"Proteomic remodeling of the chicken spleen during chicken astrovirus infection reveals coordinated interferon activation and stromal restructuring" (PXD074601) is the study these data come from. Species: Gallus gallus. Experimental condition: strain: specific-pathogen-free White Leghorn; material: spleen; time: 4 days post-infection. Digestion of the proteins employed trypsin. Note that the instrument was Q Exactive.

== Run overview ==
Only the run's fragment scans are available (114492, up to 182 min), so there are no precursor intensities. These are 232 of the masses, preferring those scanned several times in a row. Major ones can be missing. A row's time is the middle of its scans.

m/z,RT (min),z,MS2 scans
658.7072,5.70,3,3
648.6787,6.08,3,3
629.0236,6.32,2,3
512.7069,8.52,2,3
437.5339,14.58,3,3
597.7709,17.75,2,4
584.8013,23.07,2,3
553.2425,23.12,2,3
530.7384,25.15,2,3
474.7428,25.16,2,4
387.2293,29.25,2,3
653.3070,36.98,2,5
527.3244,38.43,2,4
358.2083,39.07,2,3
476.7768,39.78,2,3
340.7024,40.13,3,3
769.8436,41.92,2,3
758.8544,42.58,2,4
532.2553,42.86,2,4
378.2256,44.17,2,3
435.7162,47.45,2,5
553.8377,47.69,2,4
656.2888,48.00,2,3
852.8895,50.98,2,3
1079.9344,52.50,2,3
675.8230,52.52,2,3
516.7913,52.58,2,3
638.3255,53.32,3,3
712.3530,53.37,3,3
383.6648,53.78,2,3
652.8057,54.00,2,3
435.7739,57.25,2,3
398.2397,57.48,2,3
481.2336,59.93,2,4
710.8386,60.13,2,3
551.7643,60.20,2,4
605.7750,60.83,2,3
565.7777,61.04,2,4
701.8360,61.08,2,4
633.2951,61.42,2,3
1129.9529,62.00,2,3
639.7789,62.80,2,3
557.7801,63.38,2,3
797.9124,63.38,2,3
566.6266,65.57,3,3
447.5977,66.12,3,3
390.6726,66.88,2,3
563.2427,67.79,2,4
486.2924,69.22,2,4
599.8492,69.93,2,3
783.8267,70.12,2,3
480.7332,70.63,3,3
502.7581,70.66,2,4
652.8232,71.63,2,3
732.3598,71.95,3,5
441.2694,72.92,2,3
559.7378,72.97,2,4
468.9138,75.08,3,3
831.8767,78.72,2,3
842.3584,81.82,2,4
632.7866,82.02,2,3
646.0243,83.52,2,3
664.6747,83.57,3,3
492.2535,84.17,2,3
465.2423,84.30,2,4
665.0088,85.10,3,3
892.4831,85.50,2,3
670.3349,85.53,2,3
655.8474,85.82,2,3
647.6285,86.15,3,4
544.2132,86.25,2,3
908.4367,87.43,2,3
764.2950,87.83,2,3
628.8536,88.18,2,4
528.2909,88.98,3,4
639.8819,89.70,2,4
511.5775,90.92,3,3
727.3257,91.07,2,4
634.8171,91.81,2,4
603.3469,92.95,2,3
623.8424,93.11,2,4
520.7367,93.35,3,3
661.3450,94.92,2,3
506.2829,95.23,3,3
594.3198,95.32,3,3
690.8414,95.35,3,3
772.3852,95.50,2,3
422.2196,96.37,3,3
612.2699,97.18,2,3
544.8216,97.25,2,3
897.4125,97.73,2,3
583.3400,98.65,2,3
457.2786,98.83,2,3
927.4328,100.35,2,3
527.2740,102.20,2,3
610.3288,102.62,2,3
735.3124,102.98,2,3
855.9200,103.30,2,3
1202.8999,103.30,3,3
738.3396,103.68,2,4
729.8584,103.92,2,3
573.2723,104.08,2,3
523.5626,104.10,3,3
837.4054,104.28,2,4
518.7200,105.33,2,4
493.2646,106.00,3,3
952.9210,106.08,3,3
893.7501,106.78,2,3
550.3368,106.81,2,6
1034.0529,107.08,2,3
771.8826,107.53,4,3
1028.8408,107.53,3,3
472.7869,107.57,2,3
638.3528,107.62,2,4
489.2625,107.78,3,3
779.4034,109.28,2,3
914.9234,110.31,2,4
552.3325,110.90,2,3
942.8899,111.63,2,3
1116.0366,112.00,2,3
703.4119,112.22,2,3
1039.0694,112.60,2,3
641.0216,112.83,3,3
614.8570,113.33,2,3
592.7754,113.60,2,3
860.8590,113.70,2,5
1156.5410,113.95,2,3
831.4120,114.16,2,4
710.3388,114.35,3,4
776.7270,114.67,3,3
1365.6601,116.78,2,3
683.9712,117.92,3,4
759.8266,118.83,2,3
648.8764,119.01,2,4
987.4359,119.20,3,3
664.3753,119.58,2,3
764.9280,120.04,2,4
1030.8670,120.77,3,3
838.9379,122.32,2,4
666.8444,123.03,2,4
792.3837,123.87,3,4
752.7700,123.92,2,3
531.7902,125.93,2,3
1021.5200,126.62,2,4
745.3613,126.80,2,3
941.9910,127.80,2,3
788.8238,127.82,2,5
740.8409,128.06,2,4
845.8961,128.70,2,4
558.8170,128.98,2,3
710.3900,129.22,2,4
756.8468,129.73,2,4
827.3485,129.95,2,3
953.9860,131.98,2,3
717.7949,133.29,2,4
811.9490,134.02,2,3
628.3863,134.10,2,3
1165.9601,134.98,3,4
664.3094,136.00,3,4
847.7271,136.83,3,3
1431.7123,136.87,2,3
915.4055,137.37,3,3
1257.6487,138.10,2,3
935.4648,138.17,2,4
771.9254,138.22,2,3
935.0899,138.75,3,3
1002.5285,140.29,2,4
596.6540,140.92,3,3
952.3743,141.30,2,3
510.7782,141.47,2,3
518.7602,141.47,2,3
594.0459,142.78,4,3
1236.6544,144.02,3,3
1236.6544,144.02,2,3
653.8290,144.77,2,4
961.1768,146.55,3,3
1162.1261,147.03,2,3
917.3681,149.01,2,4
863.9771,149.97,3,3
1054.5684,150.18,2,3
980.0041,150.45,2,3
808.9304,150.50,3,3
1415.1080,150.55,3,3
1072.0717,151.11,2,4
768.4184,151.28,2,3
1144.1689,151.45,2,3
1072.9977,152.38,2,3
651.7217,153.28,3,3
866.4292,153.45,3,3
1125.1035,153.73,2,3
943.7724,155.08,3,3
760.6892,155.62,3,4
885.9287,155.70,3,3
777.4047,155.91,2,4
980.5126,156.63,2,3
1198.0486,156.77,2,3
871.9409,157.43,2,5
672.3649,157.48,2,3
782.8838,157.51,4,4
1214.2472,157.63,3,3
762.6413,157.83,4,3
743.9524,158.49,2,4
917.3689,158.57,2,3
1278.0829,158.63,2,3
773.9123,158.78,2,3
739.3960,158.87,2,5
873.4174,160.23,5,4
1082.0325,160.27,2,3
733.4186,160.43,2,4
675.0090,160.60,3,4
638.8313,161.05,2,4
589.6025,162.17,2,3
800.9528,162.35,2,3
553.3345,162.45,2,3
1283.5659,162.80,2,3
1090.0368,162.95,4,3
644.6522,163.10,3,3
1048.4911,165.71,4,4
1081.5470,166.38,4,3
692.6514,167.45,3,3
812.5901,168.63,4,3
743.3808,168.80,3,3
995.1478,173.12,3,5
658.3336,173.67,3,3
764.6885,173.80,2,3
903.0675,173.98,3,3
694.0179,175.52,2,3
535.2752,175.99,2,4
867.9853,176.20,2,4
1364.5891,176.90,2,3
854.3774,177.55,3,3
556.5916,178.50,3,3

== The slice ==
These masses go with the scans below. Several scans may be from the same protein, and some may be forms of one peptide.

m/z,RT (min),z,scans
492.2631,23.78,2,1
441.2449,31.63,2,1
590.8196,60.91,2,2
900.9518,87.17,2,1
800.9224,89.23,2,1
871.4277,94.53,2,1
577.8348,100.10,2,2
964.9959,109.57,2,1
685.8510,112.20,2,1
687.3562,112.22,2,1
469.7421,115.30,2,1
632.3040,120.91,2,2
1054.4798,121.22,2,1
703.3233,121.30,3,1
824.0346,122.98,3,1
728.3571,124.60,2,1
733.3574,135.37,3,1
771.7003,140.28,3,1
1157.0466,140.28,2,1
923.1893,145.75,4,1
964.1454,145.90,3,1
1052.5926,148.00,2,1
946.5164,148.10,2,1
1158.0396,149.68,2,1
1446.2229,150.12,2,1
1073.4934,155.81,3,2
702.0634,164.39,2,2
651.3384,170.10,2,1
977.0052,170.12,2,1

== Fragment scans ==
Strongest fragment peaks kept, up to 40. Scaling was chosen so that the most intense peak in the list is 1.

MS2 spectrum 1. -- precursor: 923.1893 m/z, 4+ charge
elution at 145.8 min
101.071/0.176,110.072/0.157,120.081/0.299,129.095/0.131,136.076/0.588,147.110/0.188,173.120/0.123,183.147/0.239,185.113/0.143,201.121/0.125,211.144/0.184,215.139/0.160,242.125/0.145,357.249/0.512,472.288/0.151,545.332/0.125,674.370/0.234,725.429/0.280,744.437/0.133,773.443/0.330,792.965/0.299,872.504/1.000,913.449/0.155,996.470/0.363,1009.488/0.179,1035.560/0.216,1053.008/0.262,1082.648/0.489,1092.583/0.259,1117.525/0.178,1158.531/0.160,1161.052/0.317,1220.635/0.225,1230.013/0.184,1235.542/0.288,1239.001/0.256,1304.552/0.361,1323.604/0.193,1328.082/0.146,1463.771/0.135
Fragment annotation:
imm. Q 101.071
imm. H 110.072
imm. F 120.081
imm. Y 136.076
y1 147.110
int. PI-CO 183.147
int. PI 211.144
b2 215.139
y3 357.249
b4 472.288
y5 545.332
y6 674.370
b7 725.429
y7 773.443
b8 872.504
y17-NH3^2 913.449
y18^2 996.470
b9 1035.560
y19^2 1053.008
y10 1082.648
b10 1092.583
y20^2 1117.525
y21^2 1161.052
b11 1220.635
b22-H2O^2 1230.013
y22^2 1235.542
b23^2 1304.552
y24^2 1328.082
y13 1463.771
ID: ITTRPGVFYGQC[Methylthio]SEIC[Methylthio]GANHSYMPIVVESTPLK
How sure: confident
Not ruled out: n/a

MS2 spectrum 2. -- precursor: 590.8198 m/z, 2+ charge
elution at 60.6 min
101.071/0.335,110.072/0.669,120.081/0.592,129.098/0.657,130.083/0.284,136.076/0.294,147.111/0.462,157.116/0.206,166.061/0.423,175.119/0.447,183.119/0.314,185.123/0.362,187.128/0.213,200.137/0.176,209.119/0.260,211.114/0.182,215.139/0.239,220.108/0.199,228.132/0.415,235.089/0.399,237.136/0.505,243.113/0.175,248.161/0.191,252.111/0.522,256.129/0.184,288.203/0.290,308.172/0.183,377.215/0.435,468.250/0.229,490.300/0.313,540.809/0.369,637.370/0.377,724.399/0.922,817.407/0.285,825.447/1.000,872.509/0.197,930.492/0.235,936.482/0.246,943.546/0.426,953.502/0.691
Fragment annotation:
imm. Q 101.071
imm. F 120.081
y1 175.119
a2 200.137
b2 228.132
y3 377.215
y8-H2O^2 468.250
y4 490.300
y5 637.370
y6 724.399
y7 825.447
y8-NH3 936.482
y8 953.502
ID: LNQTSFITTR
How sure: confident
Not ruled out: n/a

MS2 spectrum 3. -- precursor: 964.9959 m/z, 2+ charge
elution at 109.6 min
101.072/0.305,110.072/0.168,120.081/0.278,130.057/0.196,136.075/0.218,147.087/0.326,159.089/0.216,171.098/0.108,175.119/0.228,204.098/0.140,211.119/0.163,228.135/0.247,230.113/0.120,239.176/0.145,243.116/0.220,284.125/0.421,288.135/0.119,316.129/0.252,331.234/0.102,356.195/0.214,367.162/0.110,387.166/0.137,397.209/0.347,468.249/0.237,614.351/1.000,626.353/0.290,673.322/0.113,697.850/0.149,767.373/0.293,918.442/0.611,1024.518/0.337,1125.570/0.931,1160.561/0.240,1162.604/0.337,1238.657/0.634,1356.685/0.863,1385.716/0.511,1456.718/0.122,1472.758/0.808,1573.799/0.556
Compared with scan 2, this peptide measures about 748.35 Da heavier. Shared peaks include scan 2's b2. Shifted by that mass: scan 2's y3 to 1125.570 (y10 here), y4 to 1238.657 (y11 here), y5 to 1385.716 (y12 here), y6 to 1472.758 (y13 here), y7 to 1573.799 (y14 here).
Fragment annotation:
imm. Q 101.072
imm. F 120.081
imm. Y 136.075
y2 204.098
b2 228.135
int. QT 230.113
b3 356.195
y3 367.162
b6-H2O 673.322
y7 767.373
y9 1024.518
y10 1125.570
y11 1238.657
y12 1385.716
y13 1472.758
y14 1573.799
ID: LNQTSFITTRPGVFYGQ
How sure: confident
Not ruled out: n/a

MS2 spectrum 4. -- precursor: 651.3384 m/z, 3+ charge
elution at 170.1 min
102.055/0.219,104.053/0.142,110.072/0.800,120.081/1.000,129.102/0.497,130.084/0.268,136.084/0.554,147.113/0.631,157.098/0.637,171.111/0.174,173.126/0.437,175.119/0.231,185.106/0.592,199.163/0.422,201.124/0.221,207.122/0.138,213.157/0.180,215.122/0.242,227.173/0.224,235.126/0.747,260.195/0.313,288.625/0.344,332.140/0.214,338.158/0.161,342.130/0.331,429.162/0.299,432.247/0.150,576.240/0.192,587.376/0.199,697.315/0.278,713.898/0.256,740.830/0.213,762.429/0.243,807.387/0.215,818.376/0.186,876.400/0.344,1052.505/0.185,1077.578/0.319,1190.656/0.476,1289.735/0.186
Fragment annotation:
imm. E 102.055
imm. H 110.072
imm. F 120.081
y1-H2O 129.102
y1-NH3 130.084
y1 147.113
a2 157.098
y2 260.195
b6^2 332.140
int. PED 342.130
b4 429.162
int. PEDPH 576.240
y5 587.376
y12^2 713.898
b13^2 740.830
y13^2 762.429
y9 1077.578
y10 1190.656
y11 1289.735
ID: SPEDPHVLDDFLDVLIK
How sure: confident
Not ruled out: n/a

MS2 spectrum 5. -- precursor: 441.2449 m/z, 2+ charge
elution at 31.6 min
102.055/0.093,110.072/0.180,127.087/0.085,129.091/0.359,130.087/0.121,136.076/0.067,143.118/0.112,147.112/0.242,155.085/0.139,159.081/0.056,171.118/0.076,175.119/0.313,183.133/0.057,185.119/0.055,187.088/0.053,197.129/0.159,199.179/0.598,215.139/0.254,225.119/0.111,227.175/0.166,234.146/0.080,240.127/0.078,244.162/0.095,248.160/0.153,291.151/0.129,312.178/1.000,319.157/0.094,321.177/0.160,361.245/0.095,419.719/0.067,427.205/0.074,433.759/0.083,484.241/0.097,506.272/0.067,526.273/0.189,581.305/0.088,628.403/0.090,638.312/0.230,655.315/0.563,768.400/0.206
Fragment annotation:
imm. E 102.055
imm. H 110.072
y1 175.119
a2 199.179
b2 227.175
y2 312.178
y5-H2O^2 319.157
y3 427.205
y4 526.273
y5 655.315
y6 768.400
ID: LLEVDHR
How sure: confident
Not ruled out: n/a

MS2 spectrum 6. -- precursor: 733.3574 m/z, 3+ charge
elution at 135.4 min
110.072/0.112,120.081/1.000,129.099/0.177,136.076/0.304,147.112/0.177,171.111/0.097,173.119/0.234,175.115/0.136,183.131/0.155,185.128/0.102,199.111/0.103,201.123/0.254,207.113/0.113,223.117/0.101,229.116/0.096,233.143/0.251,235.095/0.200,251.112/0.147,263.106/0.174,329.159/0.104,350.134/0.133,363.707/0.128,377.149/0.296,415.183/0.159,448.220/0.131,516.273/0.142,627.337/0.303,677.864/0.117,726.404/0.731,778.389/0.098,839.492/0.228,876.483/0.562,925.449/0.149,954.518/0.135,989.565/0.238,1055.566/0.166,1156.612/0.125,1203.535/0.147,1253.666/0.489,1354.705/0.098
Fragment annotation:
imm. H 110.072
imm. F 120.081
imm. Y 136.076
b2 201.123
int. SFD 350.134
y6^2 363.707
int. PTTD 415.183
y4 516.273
y11^2 627.337
y12^2 677.864
y6 726.404
y7 839.492
y8 954.518
y9 1055.566
y10 1156.612
y11 1253.666
y12 1354.705
ID: LSFDSYMTPTTDLPLGHFR
How sure: confident
Not ruled out: n/a

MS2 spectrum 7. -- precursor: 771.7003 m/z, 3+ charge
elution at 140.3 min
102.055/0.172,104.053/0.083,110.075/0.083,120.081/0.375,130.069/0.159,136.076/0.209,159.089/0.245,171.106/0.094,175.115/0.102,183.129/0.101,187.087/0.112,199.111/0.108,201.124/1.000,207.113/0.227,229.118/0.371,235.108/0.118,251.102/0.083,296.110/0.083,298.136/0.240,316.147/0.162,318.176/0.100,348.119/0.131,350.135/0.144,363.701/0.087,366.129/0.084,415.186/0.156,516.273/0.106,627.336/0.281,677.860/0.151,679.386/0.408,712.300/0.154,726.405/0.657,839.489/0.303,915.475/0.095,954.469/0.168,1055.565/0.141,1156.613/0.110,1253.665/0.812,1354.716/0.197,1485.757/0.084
Relative to scan 6, this peptide measures about 115.03 Da heavier. The peaks in common include scan 6's y6, y7, y9, y10, y11, y11^2, y12 and y12^2. Shifted by that mass: that scan's b2 to 316.147 (b3 here).
Fragment annotation:
imm. M 104.053
imm. F 120.081
imm. Y 136.076
a2 201.124
int. SF-CO 207.113
b2 229.118
int. SF 235.108
int. SY 251.102
b3 316.147
int. DSY-H2O 348.119
int. SFD 350.135
int. DSY 366.129
y4 516.273
y11^2 627.336
y12^2 677.860
y6 726.405
y7 839.489
y9 1055.565
y10 1156.613
y11 1253.665
y12 1354.716
y13 1485.757
ID: DLSFDSYMTPTTDLPLGHFR
How sure: confident
Not ruled out: n/a

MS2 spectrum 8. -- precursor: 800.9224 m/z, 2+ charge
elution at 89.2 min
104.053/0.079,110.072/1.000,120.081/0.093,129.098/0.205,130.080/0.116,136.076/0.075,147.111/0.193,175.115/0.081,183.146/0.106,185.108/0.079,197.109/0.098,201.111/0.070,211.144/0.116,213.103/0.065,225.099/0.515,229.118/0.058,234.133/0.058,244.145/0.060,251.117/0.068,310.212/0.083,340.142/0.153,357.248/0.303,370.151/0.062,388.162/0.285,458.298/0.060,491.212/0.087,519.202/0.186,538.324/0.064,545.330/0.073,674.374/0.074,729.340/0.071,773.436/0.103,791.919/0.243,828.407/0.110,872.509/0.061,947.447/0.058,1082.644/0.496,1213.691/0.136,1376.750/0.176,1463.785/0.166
Against scan 1, the neutral mass is about 2088.90 Da lighter. Recurring here: scan 1's y1, y3, y5, y6, y7, y10 and y13.
Fragment annotation:
imm. M 104.053
imm. H 110.072
imm. Y 136.076
y1 147.111
int. PI 211.144
b2 225.099
int. VE 229.118
int. PIV 310.212
y3 357.248
b3-H2O 370.151
b3 388.162
y4 458.298
b4 519.202
int. PIVVE 538.324
y5 545.330
y6 674.374
b6 729.340
y7 773.436
prec-H2O^2 791.919
b7 828.407
y8 872.509
y10 1082.644
y11 1213.691
y12 1376.750
y13 1463.785
ID: HSYMPIVVESTPLK
How sure: confident
Not ruled out: n/a

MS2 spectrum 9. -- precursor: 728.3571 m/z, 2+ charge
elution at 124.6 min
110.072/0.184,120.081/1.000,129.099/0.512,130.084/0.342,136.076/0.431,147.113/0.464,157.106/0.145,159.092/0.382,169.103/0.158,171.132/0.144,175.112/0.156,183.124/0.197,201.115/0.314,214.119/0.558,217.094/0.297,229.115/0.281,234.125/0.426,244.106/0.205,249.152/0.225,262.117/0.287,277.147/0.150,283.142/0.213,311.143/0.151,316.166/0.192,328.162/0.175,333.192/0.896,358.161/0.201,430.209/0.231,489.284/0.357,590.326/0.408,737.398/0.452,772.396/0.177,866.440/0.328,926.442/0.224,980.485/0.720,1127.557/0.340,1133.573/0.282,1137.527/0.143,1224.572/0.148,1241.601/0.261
Fragment annotation:
imm. F 120.081
y1-NH3 130.084
y1 147.113
imm. W 159.092
b3 214.119
int. NF-CO 234.125
int. NF 262.117
y2-NH3 316.166
b4 328.162
y2 333.192
y4 489.284
y5 590.326
y6 737.398
y7 866.440
y8 980.485
y9 1127.557
y10-NH3 1224.572
y10 1241.601
ID: GGVNFNEFTGVWK selected as M+1
How sure: confident
Not ruled out: n/a

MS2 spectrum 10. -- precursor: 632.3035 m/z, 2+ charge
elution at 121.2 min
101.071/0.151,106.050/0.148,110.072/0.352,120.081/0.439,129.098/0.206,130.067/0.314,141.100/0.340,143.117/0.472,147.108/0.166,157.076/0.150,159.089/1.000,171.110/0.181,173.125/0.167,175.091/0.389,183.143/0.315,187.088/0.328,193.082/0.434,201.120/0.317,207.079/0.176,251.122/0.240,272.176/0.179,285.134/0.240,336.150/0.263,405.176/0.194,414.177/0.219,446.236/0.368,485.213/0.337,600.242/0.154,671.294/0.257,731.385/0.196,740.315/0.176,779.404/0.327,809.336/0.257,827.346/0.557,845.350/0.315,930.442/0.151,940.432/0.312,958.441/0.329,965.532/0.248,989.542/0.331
Fragment annotation:
y1 106.050
imm. H 110.072
imm. F 120.081
imm. W 159.089
y2 193.082
b2 285.134
b5^2 336.150
b3 414.177
b4 485.213
b5 671.294
b6-H2O 740.315
b7-H2O 827.346
b7 845.350
a8 930.442
b8-H2O 940.432
b8 958.441
ID: HFEAWSSLLSS
How sure: confident
Not ruled out: n/a

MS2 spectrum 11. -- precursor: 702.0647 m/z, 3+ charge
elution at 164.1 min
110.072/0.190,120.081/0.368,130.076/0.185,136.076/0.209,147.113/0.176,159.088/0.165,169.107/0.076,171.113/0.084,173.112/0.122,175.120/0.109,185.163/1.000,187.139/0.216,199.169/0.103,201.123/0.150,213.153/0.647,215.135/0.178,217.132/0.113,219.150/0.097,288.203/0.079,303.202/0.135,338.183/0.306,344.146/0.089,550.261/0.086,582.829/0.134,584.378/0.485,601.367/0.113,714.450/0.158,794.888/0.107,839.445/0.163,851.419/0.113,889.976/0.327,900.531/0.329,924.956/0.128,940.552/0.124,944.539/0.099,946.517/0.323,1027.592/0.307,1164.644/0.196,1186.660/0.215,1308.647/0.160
Fragment annotation:
imm. H 110.072
y1 147.113
int. AV 171.113
a2 185.163
y3 303.202
int. LHS 338.183
y11^2 582.829
y6 584.378
y16^2 839.445
y17^2 889.976
y18^2 946.517
y10 1027.592
ID: VIITADDVLHSWAVPALGVK
How sure: probable
Not ruled out: n/a

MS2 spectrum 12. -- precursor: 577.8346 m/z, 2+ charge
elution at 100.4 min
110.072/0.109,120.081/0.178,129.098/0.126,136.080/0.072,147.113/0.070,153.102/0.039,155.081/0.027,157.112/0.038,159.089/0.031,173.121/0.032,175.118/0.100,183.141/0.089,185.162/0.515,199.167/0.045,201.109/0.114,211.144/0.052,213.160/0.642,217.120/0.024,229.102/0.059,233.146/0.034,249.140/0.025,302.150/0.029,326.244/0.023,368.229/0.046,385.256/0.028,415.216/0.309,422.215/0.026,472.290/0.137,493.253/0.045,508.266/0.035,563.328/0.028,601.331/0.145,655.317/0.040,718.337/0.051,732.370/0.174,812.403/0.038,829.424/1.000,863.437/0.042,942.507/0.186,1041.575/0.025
Fragment annotation:
y1 175.118
a2 185.162
int. IP 211.144
b2 213.160
int. PM 229.102
b3 326.244
y3-NH3 368.229
y3 385.256
y7^2 415.216
y4 472.290
y5 601.331
int. PMESPI 655.317
y6 732.370
y7-NH3 812.403
y7 829.424
y8 942.507
y9 1041.575
ID: IVIPMESPIR
How sure: confident
Not ruled out: n/a

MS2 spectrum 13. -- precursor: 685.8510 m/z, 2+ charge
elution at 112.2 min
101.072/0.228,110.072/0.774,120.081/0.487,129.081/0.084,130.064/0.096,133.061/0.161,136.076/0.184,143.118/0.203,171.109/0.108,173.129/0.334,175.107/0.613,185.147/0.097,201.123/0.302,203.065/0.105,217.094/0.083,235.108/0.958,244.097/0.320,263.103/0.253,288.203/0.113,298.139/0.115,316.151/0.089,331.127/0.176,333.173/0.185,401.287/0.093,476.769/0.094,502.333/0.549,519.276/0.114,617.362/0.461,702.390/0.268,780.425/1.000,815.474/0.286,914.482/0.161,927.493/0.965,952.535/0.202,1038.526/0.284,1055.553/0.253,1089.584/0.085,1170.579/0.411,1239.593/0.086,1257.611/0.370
Fragment annotation:
imm. Q 101.072
imm. F 120.081
imm. Y 136.076
a2 173.129
b2 201.123
int. SD 203.065
y2 288.203
b3-H2O 298.139
b3 316.151
int. SDQ 331.127
y3 401.287
y4 502.333
y8-H2O^2 519.276
y5 617.362
y6 780.425
y7 927.493
y8-NH3 1038.526
y8 1055.553
y9 1170.579
y10-H2O 1239.593
y10 1257.611
ID: LSDQFYDTLIR
How sure: confident
Not ruled out: n/a

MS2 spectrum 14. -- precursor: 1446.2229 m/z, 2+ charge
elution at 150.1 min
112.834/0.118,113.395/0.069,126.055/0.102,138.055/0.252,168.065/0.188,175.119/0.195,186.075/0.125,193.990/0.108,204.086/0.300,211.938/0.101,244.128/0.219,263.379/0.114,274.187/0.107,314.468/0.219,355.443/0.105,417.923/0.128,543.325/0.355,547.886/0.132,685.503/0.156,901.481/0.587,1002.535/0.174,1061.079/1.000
Fragment annotation:
y1 175.119
b3 244.128
y2 274.187
y5 543.325
y8 901.481
y9 1002.535
ID: SGVISDTELQQALSNGTWTPFNPATVR selected as M+2
How sure: possible
Not ruled out: SGVISDTELQQALSN[Deamidated]GTWTPFNPATVR selected as M+1 (unlikely)
A deamidated peptide is hard to tell from a heavier isotope of the unmodified one.

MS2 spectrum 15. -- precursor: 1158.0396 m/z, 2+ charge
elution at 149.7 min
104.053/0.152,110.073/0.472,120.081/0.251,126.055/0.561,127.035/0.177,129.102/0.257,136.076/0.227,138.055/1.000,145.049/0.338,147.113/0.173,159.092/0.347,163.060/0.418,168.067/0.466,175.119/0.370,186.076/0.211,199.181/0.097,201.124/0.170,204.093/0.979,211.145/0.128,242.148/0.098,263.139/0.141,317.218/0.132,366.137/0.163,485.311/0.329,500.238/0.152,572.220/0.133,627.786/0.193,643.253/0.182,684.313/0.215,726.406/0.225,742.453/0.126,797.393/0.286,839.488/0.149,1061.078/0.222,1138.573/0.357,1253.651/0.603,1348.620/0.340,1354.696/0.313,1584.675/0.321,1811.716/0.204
Fragment annotation:
imm. M 104.053
imm. H 110.073
imm. F 120.081
imm. Y 136.076
y1 175.119
a2 201.124
y6 726.406
y7 839.488
y11 1253.651
y12 1354.696
ID: DLSFDSYMTPTTDLPLGHFR selected as M+2
How sure: likely
Not ruled out: n/a

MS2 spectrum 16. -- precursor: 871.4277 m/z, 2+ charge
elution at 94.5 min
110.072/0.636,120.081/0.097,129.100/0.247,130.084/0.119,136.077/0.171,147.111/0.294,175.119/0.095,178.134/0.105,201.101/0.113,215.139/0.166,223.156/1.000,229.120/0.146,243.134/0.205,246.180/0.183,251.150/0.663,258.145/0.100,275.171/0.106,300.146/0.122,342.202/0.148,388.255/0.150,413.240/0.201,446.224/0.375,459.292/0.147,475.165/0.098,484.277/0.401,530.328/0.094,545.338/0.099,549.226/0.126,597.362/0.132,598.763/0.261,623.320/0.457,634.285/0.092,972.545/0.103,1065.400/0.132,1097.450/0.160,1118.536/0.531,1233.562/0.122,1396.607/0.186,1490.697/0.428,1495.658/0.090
Fragment annotation:
imm. H 110.072
y1-NH3 130.084
y1 147.111
a2 223.156
int. ID 229.120
y2 246.180
b2 251.150
int. IGS 258.145
y5 545.338
b10^2 549.226
b11^2 598.763
b6 623.320
b12^2 634.285
b10 1097.450
y10 1118.536
y11 1233.562
b13 1396.607
y14 1490.697
b14 1495.658
ID: HIGSIDPNC[Methylthio]NVAEVVK selected as M+1
How sure: confident
Not ruled out: n/a

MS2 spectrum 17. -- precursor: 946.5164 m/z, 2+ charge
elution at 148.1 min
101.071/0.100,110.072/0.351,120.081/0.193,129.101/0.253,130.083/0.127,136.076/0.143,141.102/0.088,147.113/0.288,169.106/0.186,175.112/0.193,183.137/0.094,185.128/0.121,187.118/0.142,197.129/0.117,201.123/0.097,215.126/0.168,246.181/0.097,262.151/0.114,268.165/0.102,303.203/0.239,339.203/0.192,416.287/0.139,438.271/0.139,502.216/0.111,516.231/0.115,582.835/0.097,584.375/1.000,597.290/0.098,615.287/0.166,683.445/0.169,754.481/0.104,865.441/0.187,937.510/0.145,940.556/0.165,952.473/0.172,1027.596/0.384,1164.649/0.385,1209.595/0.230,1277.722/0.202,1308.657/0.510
Relative to scan 11, the neutral mass is about 212.15 Da lighter. Recurring here: scan 11's y1, y3, y6, y10 and y11^2.
Fragment annotation:
imm. H 110.072
y1-H2O 129.101
y1 147.113
int. AL 185.128
b2-H2O 197.129
y2 246.181
b3-H2O 268.165
y3 303.203
int. AVPA 339.203
y4 416.287
int. PALGV 438.271
b5 516.231
y11^2 582.835
y6 584.375
b6-H2O 597.290
y7 683.445
y8 754.481
b8 865.441
prec-H2O^2 937.510
y9 940.556
b9 952.473
y10 1027.596
y11 1164.649
b11 1209.595
y12 1277.722
b12 1308.657
ID: ITADDVLHSWAVPALGVK
How sure: confident
Not ruled out: n/a

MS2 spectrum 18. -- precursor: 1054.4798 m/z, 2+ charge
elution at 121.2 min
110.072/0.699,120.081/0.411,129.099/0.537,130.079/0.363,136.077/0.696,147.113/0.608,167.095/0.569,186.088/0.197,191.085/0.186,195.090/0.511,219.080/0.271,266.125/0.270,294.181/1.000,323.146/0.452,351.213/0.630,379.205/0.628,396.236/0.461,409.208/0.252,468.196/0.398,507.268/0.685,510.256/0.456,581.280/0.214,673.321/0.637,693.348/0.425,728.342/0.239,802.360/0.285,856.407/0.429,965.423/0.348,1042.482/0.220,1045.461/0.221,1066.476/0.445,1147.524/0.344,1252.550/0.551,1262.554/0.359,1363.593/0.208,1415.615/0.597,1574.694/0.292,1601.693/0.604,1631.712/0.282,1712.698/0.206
Fragment annotation:
imm. H 110.072
imm. F 120.081
imm. Y 136.077
y1 147.113
int. HQ 266.125
y2 294.181
int. GHQ 323.146
a4 351.213
b4 379.205
y3 409.208
b5 507.268
y4 510.256
y5 673.321
b6 693.348
y6 802.360
b7 856.407
y7 965.423
b8 1042.482
y8 1066.476
y9 1252.550
y10 1415.615
y11 1601.693
ID: AIGHQWYWTYEYTDFK
How sure: confident
Not ruled out: n/a

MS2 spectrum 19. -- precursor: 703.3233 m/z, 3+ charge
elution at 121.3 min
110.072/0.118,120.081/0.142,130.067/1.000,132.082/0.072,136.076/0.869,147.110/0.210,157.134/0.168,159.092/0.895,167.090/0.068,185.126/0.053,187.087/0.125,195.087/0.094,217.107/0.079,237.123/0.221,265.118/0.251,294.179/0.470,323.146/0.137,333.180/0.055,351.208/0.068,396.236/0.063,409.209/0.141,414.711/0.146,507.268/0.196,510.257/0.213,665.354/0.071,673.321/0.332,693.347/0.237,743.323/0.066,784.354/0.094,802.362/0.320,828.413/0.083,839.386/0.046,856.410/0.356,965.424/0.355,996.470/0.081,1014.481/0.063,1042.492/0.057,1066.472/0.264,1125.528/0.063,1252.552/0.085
Same neutral mass as scan 18, at another charge and at about the same time. The peaks in common include scan 18's y2, y3, y4, y5, y6, y7, y8 and y9.
Fragment annotation:
imm. H 110.072
imm. F 120.081
imm. Y 136.076
y1 147.110
a2 157.134
imm. W 159.092
b2 185.126
int. GH 195.087
int. TY-CO 237.123
int. TY 265.118
y2 294.179
int. GHQ 323.146
y3 409.209
b5 507.268
y4 510.257
a6 665.354
y5 673.321
b6 693.347
y6-H2O 784.354
y6 802.362
a7 828.413
b7-NH3 839.386
b7 856.410
y7 965.424
b8 1042.492
y8 1066.472
b9-H2O 1125.528
y9 1252.552
ID: AIGHQWYWTYEYTDFK
How sure: confident
Not ruled out: n/a

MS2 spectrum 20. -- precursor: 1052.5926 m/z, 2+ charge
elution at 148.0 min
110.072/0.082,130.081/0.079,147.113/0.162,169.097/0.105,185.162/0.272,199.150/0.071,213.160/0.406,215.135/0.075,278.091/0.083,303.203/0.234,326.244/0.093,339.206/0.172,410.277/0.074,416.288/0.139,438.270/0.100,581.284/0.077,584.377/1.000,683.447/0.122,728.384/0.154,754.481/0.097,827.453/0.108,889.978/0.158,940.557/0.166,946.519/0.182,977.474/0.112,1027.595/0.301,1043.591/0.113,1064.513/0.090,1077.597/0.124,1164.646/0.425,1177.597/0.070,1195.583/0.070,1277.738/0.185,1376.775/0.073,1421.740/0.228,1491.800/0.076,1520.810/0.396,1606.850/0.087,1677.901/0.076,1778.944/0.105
The same neutral mass as scan 11, at another charge, but 16 min earlier. The peaks in common include that scan's y1, y3, y6, y10, y17^2 and y18^2.
Fragment annotation:
imm. H 110.072
y1 147.113
int. PA 169.097
b2 213.160
y3 303.203
b3 326.244
y4 416.288
int. PALGV 438.270
y6 584.377
y7 683.447
b7 728.384
y8 754.481
b8 827.453
y17^2 889.978
y9 940.557
y18^2 946.519
y10 1027.595
prec-H2O^2 1043.591
b10 1077.597
y12 1277.738
b13 1421.740
b14 1520.810
y15 1606.850
y16 1677.901
y17 1778.944
ID: VIITADDVLHSWAVPALGVK
How sure: confident
Not ruled out: n/a

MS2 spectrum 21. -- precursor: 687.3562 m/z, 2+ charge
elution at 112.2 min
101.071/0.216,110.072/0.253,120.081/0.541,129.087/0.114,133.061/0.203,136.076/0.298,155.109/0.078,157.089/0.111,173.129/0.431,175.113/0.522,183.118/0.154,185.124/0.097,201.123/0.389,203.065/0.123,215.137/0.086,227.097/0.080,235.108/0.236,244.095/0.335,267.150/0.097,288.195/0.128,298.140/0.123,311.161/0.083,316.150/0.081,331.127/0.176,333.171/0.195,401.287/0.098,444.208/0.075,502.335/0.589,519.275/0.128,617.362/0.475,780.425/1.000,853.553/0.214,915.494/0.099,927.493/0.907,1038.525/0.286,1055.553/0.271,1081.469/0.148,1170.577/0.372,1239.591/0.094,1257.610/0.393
Fragment annotation:
imm. Q 101.071
imm. F 120.081
imm. Y 136.076
a2 173.129
b2 201.123
int. SD 203.065
int. TL 215.137
int. DQ 244.095
b3-H2O 298.140
b3 316.150
int. SDQ 331.127
y3 401.287
b4 444.208
y4 502.335
y8-H2O^2 519.275
y5 617.362
y6 780.425
y7 927.493
y8-NH3 1038.525
y8 1055.553
y9 1170.577
y10-H2O 1239.591
y10 1257.610
ID: LSDQFYDTLIR selected as M+3
How sure: confident
Not ruled out: n/a

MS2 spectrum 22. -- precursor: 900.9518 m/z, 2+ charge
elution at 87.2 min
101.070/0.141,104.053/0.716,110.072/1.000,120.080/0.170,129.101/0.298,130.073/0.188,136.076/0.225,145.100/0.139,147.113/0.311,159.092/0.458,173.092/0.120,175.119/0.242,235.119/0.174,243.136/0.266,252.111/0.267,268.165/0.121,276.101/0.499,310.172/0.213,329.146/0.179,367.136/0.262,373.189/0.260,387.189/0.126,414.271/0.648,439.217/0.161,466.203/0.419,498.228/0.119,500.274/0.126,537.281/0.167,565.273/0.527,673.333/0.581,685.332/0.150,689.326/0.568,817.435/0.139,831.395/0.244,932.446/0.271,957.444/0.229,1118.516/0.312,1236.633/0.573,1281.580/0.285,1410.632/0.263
Fragment annotation:
imm. Q 101.070
imm. M 104.053
imm. H 110.072
y1-H2O 129.101
imm. Y 136.076
y1 147.113
int. IE 243.136
b2 252.111
y2 310.172
int. NDV 329.146
b3 367.136
y3 439.217
b4 466.203
a5 537.281
b5 565.273
b13-NH3^2 673.333
y11 1236.633
ID: HNDVVPTMAQGVIEYK
How sure: probable
Not ruled out: n/a

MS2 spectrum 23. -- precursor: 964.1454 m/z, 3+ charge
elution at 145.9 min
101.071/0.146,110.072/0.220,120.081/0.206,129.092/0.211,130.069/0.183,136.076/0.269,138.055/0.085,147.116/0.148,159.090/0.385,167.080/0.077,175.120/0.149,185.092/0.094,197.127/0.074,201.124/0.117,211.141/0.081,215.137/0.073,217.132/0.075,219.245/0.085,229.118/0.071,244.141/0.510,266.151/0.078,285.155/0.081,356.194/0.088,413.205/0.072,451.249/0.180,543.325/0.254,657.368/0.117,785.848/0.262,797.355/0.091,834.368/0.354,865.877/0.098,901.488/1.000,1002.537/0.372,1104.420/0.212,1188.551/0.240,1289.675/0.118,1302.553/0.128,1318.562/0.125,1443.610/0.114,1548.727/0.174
Fragment annotation:
imm. Q 101.071
imm. F 120.081
imm. W 159.090
y1 175.120
y8^2 451.249
y5 543.325
y6 657.368
y8 901.488
y9 1002.537
y11 1289.675
ID: SGVISDTELQQALSN[Deamidated]GTWTPFNPATVR
How sure: probable
Not ruled out: n/a

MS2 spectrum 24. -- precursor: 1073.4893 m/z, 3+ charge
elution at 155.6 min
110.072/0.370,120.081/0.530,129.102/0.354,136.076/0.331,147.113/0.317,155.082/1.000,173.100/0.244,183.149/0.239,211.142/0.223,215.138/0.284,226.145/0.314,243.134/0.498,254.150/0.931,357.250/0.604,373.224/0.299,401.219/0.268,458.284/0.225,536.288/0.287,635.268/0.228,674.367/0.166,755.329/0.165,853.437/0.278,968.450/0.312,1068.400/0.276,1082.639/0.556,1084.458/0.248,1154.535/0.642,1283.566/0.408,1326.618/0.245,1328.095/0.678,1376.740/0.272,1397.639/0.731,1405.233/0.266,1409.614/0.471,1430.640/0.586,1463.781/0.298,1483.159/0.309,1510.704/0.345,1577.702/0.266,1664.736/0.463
Compared with scan 1, the neutral mass is about 471.28 Da lighter. Shared peaks include scan 1's y1, y3, y6, y10, y13 and y24^2. Moved by the same mass: that scan's b7 to 254.150 (b3 here), b8 to 401.219 (b4 here).
Fragment annotation:
imm. H 110.072
imm. F 120.081
y1-H2O 129.102
imm. Y 136.076
y1 147.113
b2 155.082
int. EI-CO 215.138
int. EI 243.134
b3 254.150
y3 357.250
a4 373.224
b4 401.219
y6 674.367
y10 1082.639
y24^2 1328.095
y12 1376.740
y25^2 1409.614
y13 1463.781
y26^2 1483.159
ID: PGVFYGQC[Methylthio]SEIC[Methylthio]GANHSYMPIVVESTPLK
How sure: probable
Not ruled out: n/a

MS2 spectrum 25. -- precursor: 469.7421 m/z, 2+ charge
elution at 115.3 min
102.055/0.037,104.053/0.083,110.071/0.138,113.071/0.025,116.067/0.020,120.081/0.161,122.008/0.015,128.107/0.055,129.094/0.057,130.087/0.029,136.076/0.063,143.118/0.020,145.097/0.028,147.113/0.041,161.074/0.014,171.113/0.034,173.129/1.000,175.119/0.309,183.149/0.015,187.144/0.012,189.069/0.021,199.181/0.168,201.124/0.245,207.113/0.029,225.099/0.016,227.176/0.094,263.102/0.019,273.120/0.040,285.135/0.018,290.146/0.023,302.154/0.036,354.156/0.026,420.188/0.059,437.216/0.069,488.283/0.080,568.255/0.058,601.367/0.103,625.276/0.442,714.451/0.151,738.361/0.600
Fragment annotation:
imm. M 104.053
imm. F 120.081
int. LG-CO 143.118
int. GM-CO 161.074
int. LG 171.113
a2 173.129
y1 175.119
int. GM 189.069
int. IL-CO 199.181
b2 201.124
int. IL 227.176
int. FD 263.102
y2-NH3 273.120
y2 290.146
int. LGM 302.154
y3-NH3 420.188
y3 437.216
y4 568.255
y5 625.276
y6 738.361
ID: SILGMFDR
How sure: confident
Not ruled out: n/a

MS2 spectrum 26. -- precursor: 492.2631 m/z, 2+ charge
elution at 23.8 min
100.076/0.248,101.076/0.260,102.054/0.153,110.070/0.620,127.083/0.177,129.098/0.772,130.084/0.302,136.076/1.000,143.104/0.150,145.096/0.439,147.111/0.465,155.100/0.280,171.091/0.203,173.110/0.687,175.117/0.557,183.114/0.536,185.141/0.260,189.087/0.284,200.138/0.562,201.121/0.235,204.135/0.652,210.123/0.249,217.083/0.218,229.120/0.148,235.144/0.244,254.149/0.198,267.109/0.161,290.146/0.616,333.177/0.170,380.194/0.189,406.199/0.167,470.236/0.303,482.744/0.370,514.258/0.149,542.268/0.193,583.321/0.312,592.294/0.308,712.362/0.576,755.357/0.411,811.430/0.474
Fragment annotation:
imm. E 102.054
imm. H 110.070
y1-NH3 130.084
a2 145.096
y1 147.111
y2 204.135
b3-H2O 254.149
y3 333.177
int. ELH 380.194
y4 470.236
y5 583.321
y6 712.362
y7 811.430
ID: ATVELHEGK
How sure: confident
Not ruled out: n/a

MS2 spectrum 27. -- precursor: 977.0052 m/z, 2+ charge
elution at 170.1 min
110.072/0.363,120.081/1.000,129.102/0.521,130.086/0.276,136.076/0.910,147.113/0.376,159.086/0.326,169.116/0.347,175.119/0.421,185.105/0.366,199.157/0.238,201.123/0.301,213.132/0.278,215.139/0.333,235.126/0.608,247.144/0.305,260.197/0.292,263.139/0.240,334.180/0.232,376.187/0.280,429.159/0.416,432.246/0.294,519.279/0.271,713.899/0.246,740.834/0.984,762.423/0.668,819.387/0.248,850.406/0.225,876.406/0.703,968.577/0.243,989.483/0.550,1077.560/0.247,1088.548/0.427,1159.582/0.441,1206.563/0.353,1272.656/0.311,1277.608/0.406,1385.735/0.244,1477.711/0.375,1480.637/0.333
Fragment annotation:
imm. H 110.072
imm. F 120.081
y1-H2O 129.102
y1-NH3 130.086
y1 147.113
y2 260.197
int. DFL 376.187
b4 429.159
y12^2 713.899
b13^2 740.834
y13^2 762.423
b13 1480.637
ID: SPEDPHVLDDFLDVLIK selected as M+1
How sure: possible
Not ruled out: n/a

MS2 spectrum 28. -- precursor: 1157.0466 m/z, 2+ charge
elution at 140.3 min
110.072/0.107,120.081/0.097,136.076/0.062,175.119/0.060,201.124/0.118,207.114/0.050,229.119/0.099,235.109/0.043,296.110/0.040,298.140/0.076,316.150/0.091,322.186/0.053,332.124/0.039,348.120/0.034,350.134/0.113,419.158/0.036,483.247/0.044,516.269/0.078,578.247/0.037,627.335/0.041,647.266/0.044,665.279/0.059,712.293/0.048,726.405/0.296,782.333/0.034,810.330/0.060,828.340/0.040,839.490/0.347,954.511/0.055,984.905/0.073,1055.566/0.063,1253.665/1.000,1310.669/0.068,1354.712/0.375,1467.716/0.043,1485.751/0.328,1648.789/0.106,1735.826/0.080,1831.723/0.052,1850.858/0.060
The same neutral mass as scan 7, in a different charge state and at about the same time. Shared peaks include that scan's y4, y6, y7, y9, y11, y11^2, y12 and y13.
Fragment annotation:
imm. H 110.072
imm. F 120.081
imm. Y 136.076
y1 175.119
a2 201.124
int. SF-CO 207.114
b2 229.119
int. SF 235.109
b3-H2O 298.140
b3 316.150
y2 322.186
int. SFD-H2O 332.124
int. SFD 350.134
y4 516.269
b5 578.247
y11^2 627.335
b6-H2O 647.266
b6 665.279
y6 726.405
b7-H2O 810.330
b7 828.340
y7 839.490
y8 954.511
y9 1055.566
y11 1253.665
y12 1354.712
y13 1485.751
y16 1850.858
ID: DLSFDSYMTPTTDLPLGHFR
How sure: confident
Not ruled out: n/a

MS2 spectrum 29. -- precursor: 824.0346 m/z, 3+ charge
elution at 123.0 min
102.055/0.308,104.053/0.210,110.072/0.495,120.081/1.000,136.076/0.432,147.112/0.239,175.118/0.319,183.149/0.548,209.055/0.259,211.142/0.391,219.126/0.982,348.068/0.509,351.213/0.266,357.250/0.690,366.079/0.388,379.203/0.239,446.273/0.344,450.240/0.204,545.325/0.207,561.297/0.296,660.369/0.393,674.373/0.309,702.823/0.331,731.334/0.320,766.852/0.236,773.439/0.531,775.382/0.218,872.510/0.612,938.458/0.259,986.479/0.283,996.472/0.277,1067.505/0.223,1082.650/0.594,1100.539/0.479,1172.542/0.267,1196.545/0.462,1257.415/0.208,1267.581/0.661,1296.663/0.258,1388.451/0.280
Relative to scan 24, the neutral mass is about 748.36 Da lighter. The peaks in common include scan 24's y1, y3, y6 and y10.
Fragment annotation:
imm. E 102.055
imm. M 104.053
imm. H 110.072
imm. Y 136.076
y1 147.112
b3-H2O 348.068
y3 357.250
b3 366.079
y5 545.325
y6 674.373
y7 773.439
y8 872.510
y18^2 996.472
y10 1082.650
b11 1257.415
b12 1388.451
ID: C[Methylthio]SEIC[Methylthio]GANHSYMPIVVESTPLK
How sure: probable
Not ruled out: n/a

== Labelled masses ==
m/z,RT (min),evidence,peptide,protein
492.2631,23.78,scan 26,ATVELHEGK,PDK3
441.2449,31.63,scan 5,LLEVDHR,MT-CO2
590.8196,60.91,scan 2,LNQTSFITTR,MT-CO2
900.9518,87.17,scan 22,HNDVVPTMAQGVIEYK,PDK3
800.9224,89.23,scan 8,HSYMPIVVESTPLK,MT-CO2
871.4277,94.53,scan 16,HIGSIDPNC[Methylthio]NVAEVVK selected as M+1,PDK3
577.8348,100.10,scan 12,IVIPMESPIR,MT-CO2
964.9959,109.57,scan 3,LNQTSFITTRPGVFYGQ,MT-CO2
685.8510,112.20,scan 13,LSDQFYDTLIR,PDCD6
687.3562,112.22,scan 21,LSDQFYDTLIR selected as M+3,PDCD6
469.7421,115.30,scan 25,SILGMFDR,PDCD6
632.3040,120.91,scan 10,HFEAWSSLLSS,MT-CO2
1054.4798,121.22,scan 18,AIGHQWYWTYEYTDFK,MT-CO2
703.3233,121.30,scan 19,AIGHQWYWTYEYTDFK,MT-CO2
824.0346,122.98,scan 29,C[Methylthio]SEIC[Methylthio]GANHSYMPIVVESTPLK,MT-CO2
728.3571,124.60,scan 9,GGVNFNEFTGVWK selected as M+1,PDCD6
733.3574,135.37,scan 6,LSFDSYMTPTTDLPLGHFR,MT-CO2
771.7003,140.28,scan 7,DLSFDSYMTPTTDLPLGHFR,MT-CO2
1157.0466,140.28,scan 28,DLSFDSYMTPTTDLPLGHFR,MT-CO2
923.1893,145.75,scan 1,ITTRPGVFYGQC[Methylthio]SEIC[Methylthio]GANHSYMPIVVESTPLK,MT-CO2
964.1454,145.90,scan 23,SGVISDTELQQALSN[Deamidated]GTWTPFNPATVR,PDCD6
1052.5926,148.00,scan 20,VIITADDVLHSWAVPALGVK,MT-CO2
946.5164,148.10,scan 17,ITADDVLHSWAVPALGVK,MT-CO2
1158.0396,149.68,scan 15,DLSFDSYMTPTTDLPLGHFR selected as M+2 (uncertain),"MT-CO2, if the peptide is right"
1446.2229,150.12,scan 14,SGVISDTELQQALSNGTWTPFNPATVR selected as M+2 (only a guess),"PDCD6, if the peptide is right"
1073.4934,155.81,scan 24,PGVFYGQC[Methylthio]SEIC[Methylthio]GANHSYMPIVVESTPLK,MT-CO2
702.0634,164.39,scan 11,VIITADDVLHSWAVPALGVK,MT-CO2
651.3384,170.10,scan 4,SPEDPHVLDDFLDVLIK,PDK3
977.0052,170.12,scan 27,SPEDPHVLDDFLDVLIK selected as M+1 (uncertain),"PDK3, if the peptide is right"

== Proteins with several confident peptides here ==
- Scans 1, 2, 3, 5, 6, 7, 8, 10, 11, 12, 17, 18, 19, 20, 24, 28 and 29: 14 peptides of Cytochrome c oxidase subunit 2 (MT-CO2, P18944). These scans cover residues 98-170 and 178-227 of its 227 residues. Scan 15 may belong here too.
- Scans 4, 16, 22 and 26: 4 peptides of Protein-serine/threonine kinase (PDK3, A0A8V0X4J1). These scans cover residues 106-122, 127-142, 191-206 and 263-271 of its 414 residues. Scan 27 may belong here too.
- Scans 9, 13, 21, 23 and 25: 4 peptides of Programmed cell death protein 6 (PDCD6, F1NHD8). These scans cover residues 27-61, 65-77 and 113-123 of its 178 residues. Scan 14 may belong here too.